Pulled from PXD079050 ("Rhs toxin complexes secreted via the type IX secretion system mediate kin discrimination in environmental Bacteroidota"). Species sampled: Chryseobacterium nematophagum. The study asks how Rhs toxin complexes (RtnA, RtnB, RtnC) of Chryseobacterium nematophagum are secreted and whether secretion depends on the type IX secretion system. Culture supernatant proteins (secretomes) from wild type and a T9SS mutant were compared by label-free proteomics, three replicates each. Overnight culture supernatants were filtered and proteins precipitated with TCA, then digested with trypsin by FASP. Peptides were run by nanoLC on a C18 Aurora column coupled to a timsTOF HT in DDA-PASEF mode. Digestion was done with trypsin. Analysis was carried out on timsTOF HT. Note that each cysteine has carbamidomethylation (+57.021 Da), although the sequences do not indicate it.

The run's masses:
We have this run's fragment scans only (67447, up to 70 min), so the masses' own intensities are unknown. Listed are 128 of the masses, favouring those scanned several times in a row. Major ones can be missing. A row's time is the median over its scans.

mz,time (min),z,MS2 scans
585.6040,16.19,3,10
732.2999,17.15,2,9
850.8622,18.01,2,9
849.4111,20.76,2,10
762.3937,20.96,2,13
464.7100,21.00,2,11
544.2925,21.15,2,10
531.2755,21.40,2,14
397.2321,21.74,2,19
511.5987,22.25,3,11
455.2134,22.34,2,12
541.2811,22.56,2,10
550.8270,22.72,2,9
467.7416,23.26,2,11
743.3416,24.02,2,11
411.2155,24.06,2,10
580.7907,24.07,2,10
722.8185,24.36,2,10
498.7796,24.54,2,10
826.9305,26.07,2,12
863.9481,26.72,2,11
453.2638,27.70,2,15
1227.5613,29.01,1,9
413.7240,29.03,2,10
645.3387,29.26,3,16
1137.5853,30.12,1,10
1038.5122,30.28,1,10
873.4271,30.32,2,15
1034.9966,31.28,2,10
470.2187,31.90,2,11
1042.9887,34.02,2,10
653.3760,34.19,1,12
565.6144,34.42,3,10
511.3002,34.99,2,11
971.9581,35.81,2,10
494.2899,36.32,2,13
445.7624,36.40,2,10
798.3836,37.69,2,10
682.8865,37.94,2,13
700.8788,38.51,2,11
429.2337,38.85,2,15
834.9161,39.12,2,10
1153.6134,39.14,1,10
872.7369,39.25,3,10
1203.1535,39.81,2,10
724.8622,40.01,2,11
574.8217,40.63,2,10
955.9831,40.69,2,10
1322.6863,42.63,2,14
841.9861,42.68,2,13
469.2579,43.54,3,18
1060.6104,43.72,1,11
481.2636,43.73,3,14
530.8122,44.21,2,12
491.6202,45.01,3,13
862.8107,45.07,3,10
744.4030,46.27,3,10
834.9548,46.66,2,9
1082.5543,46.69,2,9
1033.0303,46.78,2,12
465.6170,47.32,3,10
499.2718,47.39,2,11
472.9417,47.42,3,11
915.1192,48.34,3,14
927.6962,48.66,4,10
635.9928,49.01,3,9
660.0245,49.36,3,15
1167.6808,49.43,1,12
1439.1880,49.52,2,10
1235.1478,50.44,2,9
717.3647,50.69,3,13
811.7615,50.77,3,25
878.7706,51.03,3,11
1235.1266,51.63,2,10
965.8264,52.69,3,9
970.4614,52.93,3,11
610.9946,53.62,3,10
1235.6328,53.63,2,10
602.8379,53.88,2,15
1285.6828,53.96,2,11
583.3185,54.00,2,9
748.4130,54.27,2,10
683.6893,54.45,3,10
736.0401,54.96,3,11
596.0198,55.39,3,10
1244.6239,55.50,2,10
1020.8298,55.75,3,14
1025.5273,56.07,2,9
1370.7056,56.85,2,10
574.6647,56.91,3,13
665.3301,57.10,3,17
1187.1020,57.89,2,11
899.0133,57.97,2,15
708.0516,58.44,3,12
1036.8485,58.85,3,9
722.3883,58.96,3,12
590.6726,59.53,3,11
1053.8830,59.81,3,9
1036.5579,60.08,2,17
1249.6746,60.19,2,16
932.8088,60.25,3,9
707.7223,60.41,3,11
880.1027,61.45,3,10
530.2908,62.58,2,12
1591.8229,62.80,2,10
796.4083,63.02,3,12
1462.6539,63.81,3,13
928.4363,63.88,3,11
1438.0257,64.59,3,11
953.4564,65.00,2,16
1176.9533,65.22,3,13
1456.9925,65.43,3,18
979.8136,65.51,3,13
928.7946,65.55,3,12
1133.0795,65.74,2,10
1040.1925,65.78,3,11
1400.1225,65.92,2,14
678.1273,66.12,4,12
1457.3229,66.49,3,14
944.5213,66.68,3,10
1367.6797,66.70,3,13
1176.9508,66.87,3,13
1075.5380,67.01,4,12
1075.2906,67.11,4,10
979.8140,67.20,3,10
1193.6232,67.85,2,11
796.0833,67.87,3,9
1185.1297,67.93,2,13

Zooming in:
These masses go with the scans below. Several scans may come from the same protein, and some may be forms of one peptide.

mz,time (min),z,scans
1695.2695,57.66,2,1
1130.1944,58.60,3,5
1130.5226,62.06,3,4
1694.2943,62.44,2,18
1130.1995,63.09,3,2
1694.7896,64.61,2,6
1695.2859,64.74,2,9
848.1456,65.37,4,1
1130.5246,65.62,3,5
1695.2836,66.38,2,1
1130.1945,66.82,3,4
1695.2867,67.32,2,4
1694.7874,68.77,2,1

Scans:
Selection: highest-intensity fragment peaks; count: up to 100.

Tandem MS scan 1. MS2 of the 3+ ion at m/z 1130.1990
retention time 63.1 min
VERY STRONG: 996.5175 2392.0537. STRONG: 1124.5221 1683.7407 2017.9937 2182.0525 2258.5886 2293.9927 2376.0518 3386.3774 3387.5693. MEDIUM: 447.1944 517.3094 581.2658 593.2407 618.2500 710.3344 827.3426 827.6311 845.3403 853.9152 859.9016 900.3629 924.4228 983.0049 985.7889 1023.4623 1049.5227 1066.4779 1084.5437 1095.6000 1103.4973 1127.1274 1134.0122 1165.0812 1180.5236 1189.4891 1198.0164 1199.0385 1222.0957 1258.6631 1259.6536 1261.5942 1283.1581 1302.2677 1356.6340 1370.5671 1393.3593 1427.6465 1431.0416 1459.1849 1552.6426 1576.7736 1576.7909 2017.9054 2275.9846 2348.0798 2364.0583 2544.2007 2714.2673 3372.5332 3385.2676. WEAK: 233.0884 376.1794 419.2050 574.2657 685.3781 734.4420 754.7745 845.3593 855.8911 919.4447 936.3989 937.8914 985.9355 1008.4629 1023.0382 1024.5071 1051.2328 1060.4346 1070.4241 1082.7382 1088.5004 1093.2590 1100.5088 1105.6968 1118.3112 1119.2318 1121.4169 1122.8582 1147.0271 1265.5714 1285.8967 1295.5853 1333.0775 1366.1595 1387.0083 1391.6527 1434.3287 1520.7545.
Best match: ETQN[+0.9840]ANWTNFYSNIQGFNYVPGYEYVLR
ID confidence: less likely
Next best: ETQNAN[+0.9840]WTNFYSNIQGFNYVPGYEYVLR (less likely); ETQ[+0.9840]NANWTNFYSNIQGFNYVPGYEYVLR (less likely)
These differ only in where the modification sits.
Peak assignments, taking the likeliest candidate: 827.34 = b7-H2O, 845.34 = b7, 996.52 = y8, 1060.43 = b9, 1095.60 = y9, 1124.52 = precursor-NH3(3+), 1165.08 = y19(2+), 1189.49 = b10-H2O, 1222.10 = y20(2+), 1258.66 = y10, 1356.63 = y22-H2O(2+), 1370.57 = b11, 1576.77 = y13, 2182.05 = y18, 2275.98 = b19-H2O, 2293.99 = b19, 2376.05 = b20-NH3, 2544.20 = y21

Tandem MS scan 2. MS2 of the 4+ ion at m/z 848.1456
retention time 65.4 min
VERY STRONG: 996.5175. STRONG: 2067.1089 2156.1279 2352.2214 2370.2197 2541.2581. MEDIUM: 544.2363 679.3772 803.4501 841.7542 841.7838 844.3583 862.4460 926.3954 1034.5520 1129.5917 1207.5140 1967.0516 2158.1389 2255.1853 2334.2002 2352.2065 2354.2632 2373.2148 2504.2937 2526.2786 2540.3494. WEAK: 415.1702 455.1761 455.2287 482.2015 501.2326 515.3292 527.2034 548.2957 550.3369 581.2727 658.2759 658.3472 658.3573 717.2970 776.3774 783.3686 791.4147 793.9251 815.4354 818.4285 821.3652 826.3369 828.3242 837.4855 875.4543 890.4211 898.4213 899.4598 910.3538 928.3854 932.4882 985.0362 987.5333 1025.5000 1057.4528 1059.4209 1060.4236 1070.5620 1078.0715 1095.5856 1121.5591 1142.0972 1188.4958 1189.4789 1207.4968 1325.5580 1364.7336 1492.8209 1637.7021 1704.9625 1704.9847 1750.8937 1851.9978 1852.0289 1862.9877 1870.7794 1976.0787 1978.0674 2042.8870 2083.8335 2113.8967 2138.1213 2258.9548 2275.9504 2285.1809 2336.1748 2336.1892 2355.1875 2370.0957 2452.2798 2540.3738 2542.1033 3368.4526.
Best match: ETQNANWTN[+0.9840]FYSNIQGFNYVPGYEYVLR isolated at M+1
ID confidence: less likely
Next best: ETQNANWTN[+0.9840]FYSNIQ[+0.9840]GFNYVPGYEYVLR (less likely); ETQNANWTN[+0.9840]FYSN[+0.9840]IQGFNYVPGYEYVLR (less likely); ETQNANWTN[+0.9840]FYSNIQGFN[+0.9840]YVPGYEYVLR (less likely)
Peak assignments, taking the likeliest candidate: 482.20 = internal GFNY, 527.20 = b5-NH3, 544.24 = b5, 548.30 = y9(2+), 550.34 = y4, 658.28 = b6, 679.38 = y5, 826.34 = b7-H2O, 844.36 = b7, 899.46 = y7, 928.39 = b8-NH3, 996.52 = y8, 1060.42 = b9, 1095.59 = y9, 1189.48 = b10-H2O, 1207.50 = b10, 2113.90 = b18-NH3, 2275.95 = b19-H2O

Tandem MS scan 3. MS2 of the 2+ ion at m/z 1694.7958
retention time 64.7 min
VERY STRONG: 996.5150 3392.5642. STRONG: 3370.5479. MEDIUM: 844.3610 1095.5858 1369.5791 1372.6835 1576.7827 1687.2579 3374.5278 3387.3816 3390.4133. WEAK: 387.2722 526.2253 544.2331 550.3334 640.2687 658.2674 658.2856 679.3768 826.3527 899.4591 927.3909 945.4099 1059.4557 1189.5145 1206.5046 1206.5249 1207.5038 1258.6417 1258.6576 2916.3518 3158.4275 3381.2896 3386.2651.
Best match: ETQNANWTNFYSNIQGFNYVPGYEYVLR isolated at M+1
ID confidence: more likely than not
Next best: ETQNANWTNFYSNIQ[+0.9840]GFNYVPGYEYVLR (less likely); ETQNANWTNFYSN[+0.9840]IQGFNYVPGYEYVLR (less likely)
Peak assignments, taking the likeliest candidate: 387.27 = y3, 526.23 = b5-H2O, 544.23 = b5, 550.33 = y4, 640.27 = b6-H2O, 658.29 = b6, 679.38 = y5, 826.35 = b7-H2O, 844.36 = b7, 899.46 = y7, 927.39 = b8-H2O, 945.41 = b8, 996.52 = y8, 1059.46 = b9, 1095.59 = y9, 1189.51 = b10-NH3, 1206.52 = b10, 1258.64 = y10, 1369.58 = b11, 1372.68 = y11, 1576.78 = y13

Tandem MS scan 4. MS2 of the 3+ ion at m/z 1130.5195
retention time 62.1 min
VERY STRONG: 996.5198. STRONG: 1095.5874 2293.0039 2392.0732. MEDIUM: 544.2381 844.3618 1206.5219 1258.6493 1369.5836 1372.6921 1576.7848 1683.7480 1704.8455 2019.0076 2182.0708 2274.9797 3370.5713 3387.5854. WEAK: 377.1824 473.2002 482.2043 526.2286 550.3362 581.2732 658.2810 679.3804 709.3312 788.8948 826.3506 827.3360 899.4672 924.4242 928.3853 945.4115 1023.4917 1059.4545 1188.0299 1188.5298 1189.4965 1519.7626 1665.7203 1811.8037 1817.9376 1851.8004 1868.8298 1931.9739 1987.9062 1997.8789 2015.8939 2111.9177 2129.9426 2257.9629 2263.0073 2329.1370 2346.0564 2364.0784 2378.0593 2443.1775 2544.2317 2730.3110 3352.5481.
Best match: ETQNANWTNFYSN[+0.9840]IQ[+0.9840]GFNYVPGYEYVLR
ID confidence: almost certain
Peak assignments: 377.18 = internal NYV, 473.20 = b4, 482.20 = internal GFNY, 526.23 = b5-H2O, 544.24 = b5, 550.34 = y4, 658.28 = b6, 679.38 = y5, 788.89 = y13(2+), 826.35 = b7-H2O, 827.34 = b7-NH3, 844.36 = b7, 899.47 = y7, 928.39 = b8-NH3, 945.41 = b8, 996.52 = y8, 1059.45 = b9, 1095.59 = y9, 1189.50 = b10-NH3, 1206.52 = b10, 1258.65 = y10, 1369.58 = b11, 1372.69 = y11, 1519.76 = y12, 1576.78 = y13

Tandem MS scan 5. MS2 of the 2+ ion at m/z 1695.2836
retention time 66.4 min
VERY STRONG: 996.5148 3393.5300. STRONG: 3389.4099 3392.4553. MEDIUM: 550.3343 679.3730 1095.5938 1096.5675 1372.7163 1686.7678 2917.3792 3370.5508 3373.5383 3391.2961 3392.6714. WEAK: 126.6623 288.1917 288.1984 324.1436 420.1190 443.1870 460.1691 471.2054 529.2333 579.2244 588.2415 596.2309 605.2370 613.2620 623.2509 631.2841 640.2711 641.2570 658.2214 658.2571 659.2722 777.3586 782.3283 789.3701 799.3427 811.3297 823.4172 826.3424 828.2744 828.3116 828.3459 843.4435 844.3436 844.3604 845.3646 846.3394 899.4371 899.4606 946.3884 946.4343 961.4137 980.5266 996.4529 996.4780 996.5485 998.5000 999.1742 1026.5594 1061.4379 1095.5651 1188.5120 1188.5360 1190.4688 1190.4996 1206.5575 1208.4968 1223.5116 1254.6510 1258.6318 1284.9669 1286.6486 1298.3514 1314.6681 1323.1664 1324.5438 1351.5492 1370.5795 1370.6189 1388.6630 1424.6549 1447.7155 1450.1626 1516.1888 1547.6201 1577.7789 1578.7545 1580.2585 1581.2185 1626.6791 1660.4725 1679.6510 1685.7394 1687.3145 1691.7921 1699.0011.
Best match: ETQNANWTNFYSNIQ[+0.9840]GFN[+0.9840]YVPGYEYVLR
ID confidence: less likely
Next best: ETQNANWTNFYSN[+0.9840]IQGFN[+0.9840]YVPGYEYVLR (less likely); ETQNANWTN[+0.9840]FYSNIQGFN[+0.9840]YVPGYEYVLR (less likely); ETQNANWTNFYSNIQGFN[+0.9840]YVPGYEYVLR isolated at M+1 (less likely)
Peak assignments, taking the likeliest candidate: 288.20 = y2, 550.33 = y4, 640.27 = b6-H2O, 641.26 = b6-NH3, 679.37 = y5, 826.34 = b7-H2O, 844.36 = b7, 899.46 = y7, 996.51 = y8, 1095.59 = y9, 1188.51 = b10-H2O, 1258.63 = y10, 1351.55 = b11-H2O, 1450.16 = y24-H2O(2+), 1516.19 = y25(2+), 1577.78 = y13, 1580.26 = y26(2+), 1686.77 = precursor-NH3(2+), 2917.38 = y24

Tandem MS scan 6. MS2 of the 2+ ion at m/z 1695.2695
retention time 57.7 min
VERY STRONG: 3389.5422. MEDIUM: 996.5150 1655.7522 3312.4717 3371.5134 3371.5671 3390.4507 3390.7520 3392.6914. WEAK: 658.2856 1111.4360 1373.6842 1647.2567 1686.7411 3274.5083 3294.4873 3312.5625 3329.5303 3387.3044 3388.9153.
Best match: ETQNANWTN[+0.9840]FYSNIQGFN[+0.9840]YVPGYEYVLR
ID confidence: less likely
Next best: ETQNANWTNFYSNIQ[+0.9840]GFN[+0.9840]YVPGYEYVLR (less likely); ETQNANWTNFYSN[+0.9840]IQGFN[+0.9840]YVPGYEYVLR (less likely); ETQNANWTNFYSNIQGFN[+0.9840]YVPGYEYVLR isolated at M+1 (less likely)
Peak assignments, taking the likeliest candidate: 658.29 = b6, 996.52 = y8, 1373.68 = y11, 1686.74 = precursor-NH3(2+), 3389.54 = precursor

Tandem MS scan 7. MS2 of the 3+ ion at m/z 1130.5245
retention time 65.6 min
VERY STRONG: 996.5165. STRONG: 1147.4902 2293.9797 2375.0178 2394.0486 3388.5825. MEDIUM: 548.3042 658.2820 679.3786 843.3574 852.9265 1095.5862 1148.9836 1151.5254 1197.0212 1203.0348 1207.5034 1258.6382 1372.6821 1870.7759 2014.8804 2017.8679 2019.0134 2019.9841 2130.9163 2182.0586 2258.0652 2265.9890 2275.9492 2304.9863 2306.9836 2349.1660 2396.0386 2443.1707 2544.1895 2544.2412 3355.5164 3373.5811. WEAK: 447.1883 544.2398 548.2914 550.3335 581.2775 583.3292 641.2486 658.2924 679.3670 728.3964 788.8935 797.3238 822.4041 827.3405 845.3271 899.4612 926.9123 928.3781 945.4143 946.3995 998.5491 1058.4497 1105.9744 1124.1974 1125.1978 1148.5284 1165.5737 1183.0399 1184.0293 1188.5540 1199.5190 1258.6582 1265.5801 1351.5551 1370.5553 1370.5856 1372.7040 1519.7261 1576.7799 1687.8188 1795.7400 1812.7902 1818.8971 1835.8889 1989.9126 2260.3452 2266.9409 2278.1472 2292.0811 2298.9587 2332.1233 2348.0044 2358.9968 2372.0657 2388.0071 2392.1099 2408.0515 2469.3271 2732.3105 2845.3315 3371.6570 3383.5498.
Best match: ETQNANWTN[+0.9840]FYSNIQGFNYVPGYEYVLR isolated at M+1
ID confidence: highly likely
Peak assignments: 447.19 = internal PGYE, 544.24 = b5, 548.29 = y9(2+), 550.33 = y4, 641.25 = b6-NH3, 658.28 = b6, 679.38 = y5, 788.89 = y13(2+), 827.34 = b7-NH3, 852.93 = y14(2+), 899.46 = y7, 928.38 = b8-NH3, 945.41 = b8, 996.52 = y8, 1095.59 = y9, 1124.20 = precursor-H2O(3+), 1207.50 = b10, 1258.64 = y10, 1370.56 = b11, 1372.68 = y11, 1576.78 = y13, 1687.82 = y14-NH3, 1795.74 = b15-NH3, 1812.79 = b15, 2019.01 = y17, 2130.92 = b18, 2182.06 = y18, 2265.99 = a19, 2275.95 = b19-H2O, 2293.98 = b19, 2375.02 = b20-H2O, 2845.33 = y23

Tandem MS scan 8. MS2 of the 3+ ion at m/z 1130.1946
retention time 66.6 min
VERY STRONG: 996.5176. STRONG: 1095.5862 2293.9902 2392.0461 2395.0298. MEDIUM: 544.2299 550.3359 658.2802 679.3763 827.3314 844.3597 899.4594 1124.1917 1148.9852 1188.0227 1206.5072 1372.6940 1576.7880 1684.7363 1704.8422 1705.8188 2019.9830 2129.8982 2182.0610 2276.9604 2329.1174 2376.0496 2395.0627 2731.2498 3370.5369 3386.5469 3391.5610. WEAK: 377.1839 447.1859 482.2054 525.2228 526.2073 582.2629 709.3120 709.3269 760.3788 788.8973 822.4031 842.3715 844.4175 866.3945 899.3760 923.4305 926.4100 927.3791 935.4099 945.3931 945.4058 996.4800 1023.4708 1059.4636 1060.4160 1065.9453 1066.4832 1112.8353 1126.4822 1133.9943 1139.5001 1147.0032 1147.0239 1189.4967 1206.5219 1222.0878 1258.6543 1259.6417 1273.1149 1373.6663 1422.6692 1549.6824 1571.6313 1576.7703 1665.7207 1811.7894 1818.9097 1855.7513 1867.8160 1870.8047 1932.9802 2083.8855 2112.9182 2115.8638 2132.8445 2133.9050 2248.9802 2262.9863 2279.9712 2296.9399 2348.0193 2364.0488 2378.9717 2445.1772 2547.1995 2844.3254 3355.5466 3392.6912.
Relative to scan 4, this peptide measures about 0.97 Da lighter. Shared peaks include scan 4's y5, y7, y8, y9, y10, y11, y13 and y13(2+).
Best match: ETQNANWTNFYSNIQ[+0.9840]GFNYVPGYEYVLR
ID confidence: about even
Next best: ETQNANWTNFYSN[+0.9840]IQGFNYVPGYEYVLR (less likely); ETQNANWTNFYSNIQGFNYVPGYEYVLR isolated at M+1 (less likely)
Peak assignments, taking the likeliest candidate: 377.18 = internal NYV, 447.19 = internal PGYE, 482.21 = internal GFNY, 544.23 = b5, 550.34 = y4, 658.28 = b6, 679.38 = y5, 760.38 = y12(2+), 788.90 = y13(2+), 827.33 = b7-NH3, 844.36 = b7, 844.42 = y14-H2O(2+), 899.46 = y7, 945.41 = b8, 996.52 = y8, 1059.46 = b9, 1095.59 = y9, 1124.19 = precursor-H2O(3+), 1189.50 = b10-NH3, 1206.52 = b10, 1258.65 = y10, 1273.11 = y21(2+), 1372.69 = y11, 1576.79 = y13, 1665.72 = b14-H2O, 1705.82 = y14, 1818.91 = y15, 1932.98 = y16, 2019.98 = y17, 2112.92 = b18-H2O, 2276.96 = b19-NH3, 2293.99 = b19, 2376.05 = b20-NH3, 2731.25 = y22

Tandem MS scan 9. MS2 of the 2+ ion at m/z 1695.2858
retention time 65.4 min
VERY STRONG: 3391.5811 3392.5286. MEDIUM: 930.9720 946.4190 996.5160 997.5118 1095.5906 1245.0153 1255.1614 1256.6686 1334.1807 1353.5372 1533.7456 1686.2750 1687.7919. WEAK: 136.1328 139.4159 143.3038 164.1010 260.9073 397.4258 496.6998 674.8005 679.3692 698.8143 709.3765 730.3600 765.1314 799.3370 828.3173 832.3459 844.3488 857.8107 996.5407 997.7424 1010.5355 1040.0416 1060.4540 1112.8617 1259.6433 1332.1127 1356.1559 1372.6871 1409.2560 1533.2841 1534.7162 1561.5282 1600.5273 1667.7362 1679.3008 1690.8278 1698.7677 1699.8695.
Best match: ETQ[+0.9840]NAN[+0.9840]WTNFYSNIQGFNYVPGYEYVLR
ID confidence: less likely
Next best: ETQ[+0.9840]N[+0.9840]ANWTNFYSNIQGFNYVPGYEYVLR (less likely); ETQN[+0.9840]AN[+0.9840]WTNFYSNIQGFNYVPGYEYVLR (less likely); ETQNANWTN[+0.9840]FYSNIQGFNYVPGYEYVLR isolated at M+1 (less likely)
Peak assignments, taking the likeliest candidate: 679.37 = y5, 828.32 = b7-H2O, 996.52 = y8, 1095.59 = y9, 1353.54 = b11-H2O, 1372.69 = y11, 1686.28 = precursor-H2O(2+), 1687.79 = y14-NH3

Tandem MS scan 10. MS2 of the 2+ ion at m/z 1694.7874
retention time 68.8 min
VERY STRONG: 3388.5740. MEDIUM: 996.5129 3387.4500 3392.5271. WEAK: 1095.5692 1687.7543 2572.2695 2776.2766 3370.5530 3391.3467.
Best match: ETQ[+0.9840]NANWTNFYSNIQGFNYVPGYEYVLR
ID confidence: less likely
Next best: ETQNANWTN[+0.9840]FYSNIQGFNYVPGYEYVLR (less likely); ETQNANWTNFYSNIQGFNYVPGYEYVLR isolated at M+1 (less likely); ETQNAN[+0.9840]WTNFYSNIQGFNYVPGYEYVLR (less likely)
Peak assignments, taking the likeliest candidate: 996.51 = y8, 1095.57 = y9, 3388.57 = precursor

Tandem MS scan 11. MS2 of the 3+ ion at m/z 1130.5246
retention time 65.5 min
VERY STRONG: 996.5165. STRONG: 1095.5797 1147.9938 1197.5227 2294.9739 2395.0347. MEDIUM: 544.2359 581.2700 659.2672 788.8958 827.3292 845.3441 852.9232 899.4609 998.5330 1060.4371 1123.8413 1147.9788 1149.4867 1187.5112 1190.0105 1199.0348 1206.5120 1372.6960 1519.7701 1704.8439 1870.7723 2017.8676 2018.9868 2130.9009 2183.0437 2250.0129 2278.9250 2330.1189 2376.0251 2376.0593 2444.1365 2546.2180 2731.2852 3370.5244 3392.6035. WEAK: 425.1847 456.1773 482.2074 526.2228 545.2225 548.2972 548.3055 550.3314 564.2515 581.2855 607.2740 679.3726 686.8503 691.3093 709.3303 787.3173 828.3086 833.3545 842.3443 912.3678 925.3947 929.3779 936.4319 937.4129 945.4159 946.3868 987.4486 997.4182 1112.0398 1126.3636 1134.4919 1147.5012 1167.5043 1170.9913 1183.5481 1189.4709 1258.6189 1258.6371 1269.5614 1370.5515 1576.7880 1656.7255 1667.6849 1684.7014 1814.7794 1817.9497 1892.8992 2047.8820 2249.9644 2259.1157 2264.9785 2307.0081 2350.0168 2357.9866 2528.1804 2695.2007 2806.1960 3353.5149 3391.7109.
Same precursor as scan 4, but 3 min later. A modification may sit on another residue here, which would move the fragments between the two sites. Recurring here: scan 4's y7, y8, y9, y10, y11, y12, y13 and y13(2+).
Best match: ETQNAN[+0.9840]WTNFYSN[+0.9840]IQGFNYVPGYEYVLR
ID confidence: more likely than not
Next best: ETQ[+0.9840]NANWTNFYSN[+0.9840]IQGFNYVPGYEYVLR (less likely); ETQN[+0.9840]ANWTNFYSN[+0.9840]IQGFNYVPGYEYVLR (less likely)
These differ only in where the modification sits.
Peak assignments, taking the likeliest candidate: 425.18 = internal NFY, 456.18 = b4-NH3, 482.21 = internal GFNY, 526.22 = b5-H2O, 544.24 = b5, 548.30 = y9(2+), 550.33 = y4, 659.27 = b6, 679.37 = y5, 686.85 = y11(2+), 788.90 = y13(2+), 827.33 = b7-H2O, 828.31 = b7-NH3, 845.34 = b7, 852.92 = y14(2+), 899.46 = y7, 929.38 = b8-NH3, 946.39 = b8, 996.52 = y8, 1060.44 = b9, 1095.58 = y9, 1189.47 = b10-H2O, 1258.64 = y10, 1370.55 = b11, 1372.70 = y11, 1519.77 = y12, 1576.79 = y13, 1667.68 = b14-H2O, 1704.84 = y14, 1817.95 = y15, 1870.77 = b16, 2017.87 = b17, 2183.04 = y18, 2294.97 = b19, 2330.12 = y19, 2376.03 = b20-H2O, 2444.14 = y20, 2528.18 = y21-NH3, 2731.29 = y22

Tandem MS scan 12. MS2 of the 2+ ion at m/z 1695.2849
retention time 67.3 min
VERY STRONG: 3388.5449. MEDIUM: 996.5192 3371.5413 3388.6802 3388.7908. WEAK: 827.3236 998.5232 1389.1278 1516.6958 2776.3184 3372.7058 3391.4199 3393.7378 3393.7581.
Best match: ETQNANWTN[+0.9840]FYSNIQGFNYVPGYEYVLR isolated at M+1
ID confidence: less likely
Next best: ETQ[+0.9840]NANWTNFYSNIQGFNYVPGYEYVLR isolated at M+1 (less likely)
Peak assignments, taking the likeliest candidate: 827.32 = b7-NH3, 996.52 = y8, 3388.54 = precursor

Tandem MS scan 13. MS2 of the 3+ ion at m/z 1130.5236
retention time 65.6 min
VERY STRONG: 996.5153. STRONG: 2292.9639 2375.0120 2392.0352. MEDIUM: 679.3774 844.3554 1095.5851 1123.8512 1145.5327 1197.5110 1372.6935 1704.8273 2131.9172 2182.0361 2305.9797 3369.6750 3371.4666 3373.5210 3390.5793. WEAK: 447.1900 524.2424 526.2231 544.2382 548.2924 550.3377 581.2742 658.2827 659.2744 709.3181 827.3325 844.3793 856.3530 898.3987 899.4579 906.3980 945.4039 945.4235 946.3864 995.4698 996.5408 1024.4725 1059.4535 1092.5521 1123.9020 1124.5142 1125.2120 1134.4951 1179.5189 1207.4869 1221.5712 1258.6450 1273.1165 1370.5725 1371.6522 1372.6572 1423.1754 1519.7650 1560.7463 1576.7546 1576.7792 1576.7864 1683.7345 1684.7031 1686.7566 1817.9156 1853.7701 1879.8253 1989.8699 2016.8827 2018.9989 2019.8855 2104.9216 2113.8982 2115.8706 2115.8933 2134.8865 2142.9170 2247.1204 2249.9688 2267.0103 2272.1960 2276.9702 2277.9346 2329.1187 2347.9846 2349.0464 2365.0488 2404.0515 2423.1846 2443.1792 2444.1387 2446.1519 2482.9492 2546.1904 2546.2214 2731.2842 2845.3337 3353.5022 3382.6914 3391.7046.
Best match: ETQNANWTN[+0.9840]FYSNIQGFNYVPGYEYVLR isolated at M+1
ID confidence: highly likely
Peak assignments: 447.19 = internal PGYE, 526.22 = b5-H2O, 544.24 = b5, 548.29 = y9(2+), 550.34 = y4, 658.28 = b6, 679.38 = y5, 709.32 = internal PGYEYV, 827.33 = b7-NH3, 844.36 = b7, 899.46 = y7, 945.40 = b8, 996.52 = y8, 1095.59 = y9, 1124.51 = precursor-NH3(3+), 1207.49 = b10, 1258.65 = y10, 1273.12 = y21(2+), 1370.57 = b11, 1372.69 = y11, 1423.18 = y23(2+), 1519.77 = y12, 1576.78 = y13, 1684.70 = b14, 1704.83 = y14, 1817.92 = y15, 2016.88 = b17, 2019.00 = y17, 2113.90 = b18-NH3, 2182.04 = y18, 2276.97 = b19-NH3, 2329.12 = y19, 2375.01 = b20-H2O, 2444.14 = y20, 2731.28 = y22, 2845.33 = y23

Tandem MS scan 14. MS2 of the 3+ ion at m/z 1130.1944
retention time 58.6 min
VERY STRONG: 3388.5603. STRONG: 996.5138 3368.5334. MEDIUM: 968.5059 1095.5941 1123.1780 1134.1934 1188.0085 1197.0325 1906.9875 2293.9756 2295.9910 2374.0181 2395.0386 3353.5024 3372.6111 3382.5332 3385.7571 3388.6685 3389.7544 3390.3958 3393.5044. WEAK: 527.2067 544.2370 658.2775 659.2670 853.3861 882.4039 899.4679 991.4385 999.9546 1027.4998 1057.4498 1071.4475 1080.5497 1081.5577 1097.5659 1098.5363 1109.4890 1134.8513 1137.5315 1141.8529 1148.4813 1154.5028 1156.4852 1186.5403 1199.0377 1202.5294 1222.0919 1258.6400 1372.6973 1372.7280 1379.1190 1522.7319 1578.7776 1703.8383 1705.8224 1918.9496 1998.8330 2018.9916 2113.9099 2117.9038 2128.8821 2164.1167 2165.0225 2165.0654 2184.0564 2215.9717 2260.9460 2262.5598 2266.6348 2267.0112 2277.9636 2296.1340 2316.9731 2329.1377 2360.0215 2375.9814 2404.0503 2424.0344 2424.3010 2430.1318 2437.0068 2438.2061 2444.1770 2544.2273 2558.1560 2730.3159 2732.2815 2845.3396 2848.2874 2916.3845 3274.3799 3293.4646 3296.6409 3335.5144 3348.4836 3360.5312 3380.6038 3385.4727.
Relative to scan 4, the neutral mass is about 0.98 Da lighter. The peaks in common include scan 4's b5, y7, y8, y9, y10 and y11.
Best match: ETQNAN[+0.9840]WTNFYSNIQGFNYVPGYEYVLR
ID confidence: more likely than not
Peak assignments: 527.21 = b5-NH3, 544.24 = b5, 659.27 = b6, 899.47 = y7, 996.51 = y8, 1095.59 = y9, 1222.09 = y20(2+), 1258.64 = y10, 1372.70 = y11, 2018.99 = y17, 2113.91 = b18-NH3, 2165.02 = y18-NH3, 2293.98 = b19, 2329.14 = y19, 2544.23 = y21, 2730.32 = y22, 2845.34 = y23, 2916.38 = y24, 3388.56 = precursor

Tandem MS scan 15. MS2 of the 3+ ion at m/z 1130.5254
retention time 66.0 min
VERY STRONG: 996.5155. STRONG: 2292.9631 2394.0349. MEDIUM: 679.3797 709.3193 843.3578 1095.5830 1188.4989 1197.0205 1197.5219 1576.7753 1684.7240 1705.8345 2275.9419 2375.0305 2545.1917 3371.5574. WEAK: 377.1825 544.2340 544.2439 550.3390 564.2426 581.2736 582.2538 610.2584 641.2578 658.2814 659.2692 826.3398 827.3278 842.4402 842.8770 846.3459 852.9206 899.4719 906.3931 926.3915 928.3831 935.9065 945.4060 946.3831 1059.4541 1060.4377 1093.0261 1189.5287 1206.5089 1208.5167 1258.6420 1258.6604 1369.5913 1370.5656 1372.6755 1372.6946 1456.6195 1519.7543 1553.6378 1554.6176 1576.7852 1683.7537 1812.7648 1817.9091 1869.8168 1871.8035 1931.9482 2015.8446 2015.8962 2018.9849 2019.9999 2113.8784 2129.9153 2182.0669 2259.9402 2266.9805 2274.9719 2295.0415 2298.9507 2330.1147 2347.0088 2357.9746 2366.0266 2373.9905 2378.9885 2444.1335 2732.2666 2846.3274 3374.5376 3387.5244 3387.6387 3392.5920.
Best match: ETQNANWTNFYSN[+0.9840]IQGFNYVPGYEYVLR isolated at M+1
ID confidence: highly likely
Peak assignments: 377.18 = internal NYV, 544.23 = b5, 550.34 = y4, 641.26 = b6-NH3, 658.28 = b6, 679.38 = y5, 709.32 = internal PGYEYV, 826.34 = b7-H2O, 827.33 = b7-NH3, 842.44 = y6, 852.92 = y14(2+), 899.47 = y7, 928.38 = b8-NH3, 945.41 = b8, 996.52 = y8, 1059.45 = b9, 1095.58 = y9, 1188.50 = b10-H2O, 1206.51 = b10, 1258.64 = y10, 1369.59 = b11, 1372.69 = y11, 1456.62 = b12, 1519.75 = y12, 1553.64 = b13-H2O, 1554.62 = b13-NH3, 1576.78 = y13, 1684.72 = b14, 1812.76 = b15, 1817.91 = y15, 1869.82 = b16, 2020.00 = y17, 2113.88 = b18-NH3, 2275.94 = b19-H2O, 2330.11 = y19, 2375.03 = b20-H2O, 2444.13 = y20, 2545.19 = y21

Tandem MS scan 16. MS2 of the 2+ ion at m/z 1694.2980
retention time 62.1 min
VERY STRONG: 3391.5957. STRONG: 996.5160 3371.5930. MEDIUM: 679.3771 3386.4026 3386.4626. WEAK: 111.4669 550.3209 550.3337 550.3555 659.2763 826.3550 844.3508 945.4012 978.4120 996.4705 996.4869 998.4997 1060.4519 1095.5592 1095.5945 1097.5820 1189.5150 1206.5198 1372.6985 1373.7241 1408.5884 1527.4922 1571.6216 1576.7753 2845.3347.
Compared with scan 4, this peptide measures about 1.96 Da lighter. The peaks in common include scan 4's b8, b10, y4, y5, y8, y9, y11 and y13.
Best match: ETQNANWTNFYSNIQGFNYVPGYEYVLR
ID confidence: highly likely
Peak assignments: 550.33 = y4, 679.38 = y5, 826.36 = b7-H2O, 844.35 = b7, 945.40 = b8, 996.52 = y8, 1095.59 = y9, 1206.52 = b10, 1372.70 = y11, 1576.78 = y13

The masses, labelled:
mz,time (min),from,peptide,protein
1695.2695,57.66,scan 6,ETQNANWTN[+0.9840]FYSNIQGFN[+0.9840]YVPGYEYVLR (only a guess),"DUF4377 domain-containing protein (A0A3M7LDV6), if the peptide is right"
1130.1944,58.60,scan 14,ETQNAN[+0.9840]WTNFYSNIQGFNYVPGYEYVLR (uncertain),"DUF4377 domain-containing protein (A0A3M7LDV6), if the peptide is right"
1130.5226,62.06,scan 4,ETQNANWTNFYSN[+0.9840]IQ[+0.9840]GFNYVPGYEYVLR,DUF4377 domain-containing protein (A0A3M7LDV6)
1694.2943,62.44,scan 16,ETQNANWTNFYSNIQGFNYVPGYEYVLR,DUF4377 domain-containing protein (A0A3M7LDV6)
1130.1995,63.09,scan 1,ETQN[+0.9840]ANWTNFYSNIQGFNYVPGYEYVLR (site uncertain),DUF4377 domain-containing protein (A0A3M7LDV6)
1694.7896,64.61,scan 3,ETQNANWTNFYSNIQGFNYVPGYEYVLR isolated at M+1 (modification uncertain),DUF4377 domain-containing protein (A0A3M7LDV6)
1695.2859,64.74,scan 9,ETQ[+0.9840]NAN[+0.9840]WTNFYSNIQGFNYVPGYEYVLR (only a guess),"DUF4377 domain-containing protein (A0A3M7LDV6), if the peptide is right"
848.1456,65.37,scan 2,ETQNANWTN[+0.9840]FYSNIQGFNYVPGYEYVLR isolated at M+1 (modification uncertain),DUF4377 domain-containing protein (A0A3M7LDV6)
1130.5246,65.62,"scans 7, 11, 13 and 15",ETQNANWTN[+0.9840]FYSNIQGFNYVPGYEYVLR isolated at M+1,DUF4377 domain-containing protein (A0A3M7LDV6)
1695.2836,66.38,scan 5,ETQNANWTNFYSNIQ[+0.9840]GFN[+0.9840]YVPGYEYVLR (only a guess),"DUF4377 domain-containing protein (A0A3M7LDV6), if the peptide is right"
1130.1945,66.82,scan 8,ETQNANWTNFYSNIQ[+0.9840]GFNYVPGYEYVLR (modification uncertain),DUF4377 domain-containing protein (A0A3M7LDV6)
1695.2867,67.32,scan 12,ETQNANWTN[+0.9840]FYSNIQGFNYVPGYEYVLR isolated at M+1 (only a guess),"DUF4377 domain-containing protein (A0A3M7LDV6), if the peptide is right"
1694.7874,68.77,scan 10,ETQ[+0.9840]NANWTNFYSNIQGFNYVPGYEYVLR (only a guess),"DUF4377 domain-containing protein (A0A3M7LDV6), if the peptide is right"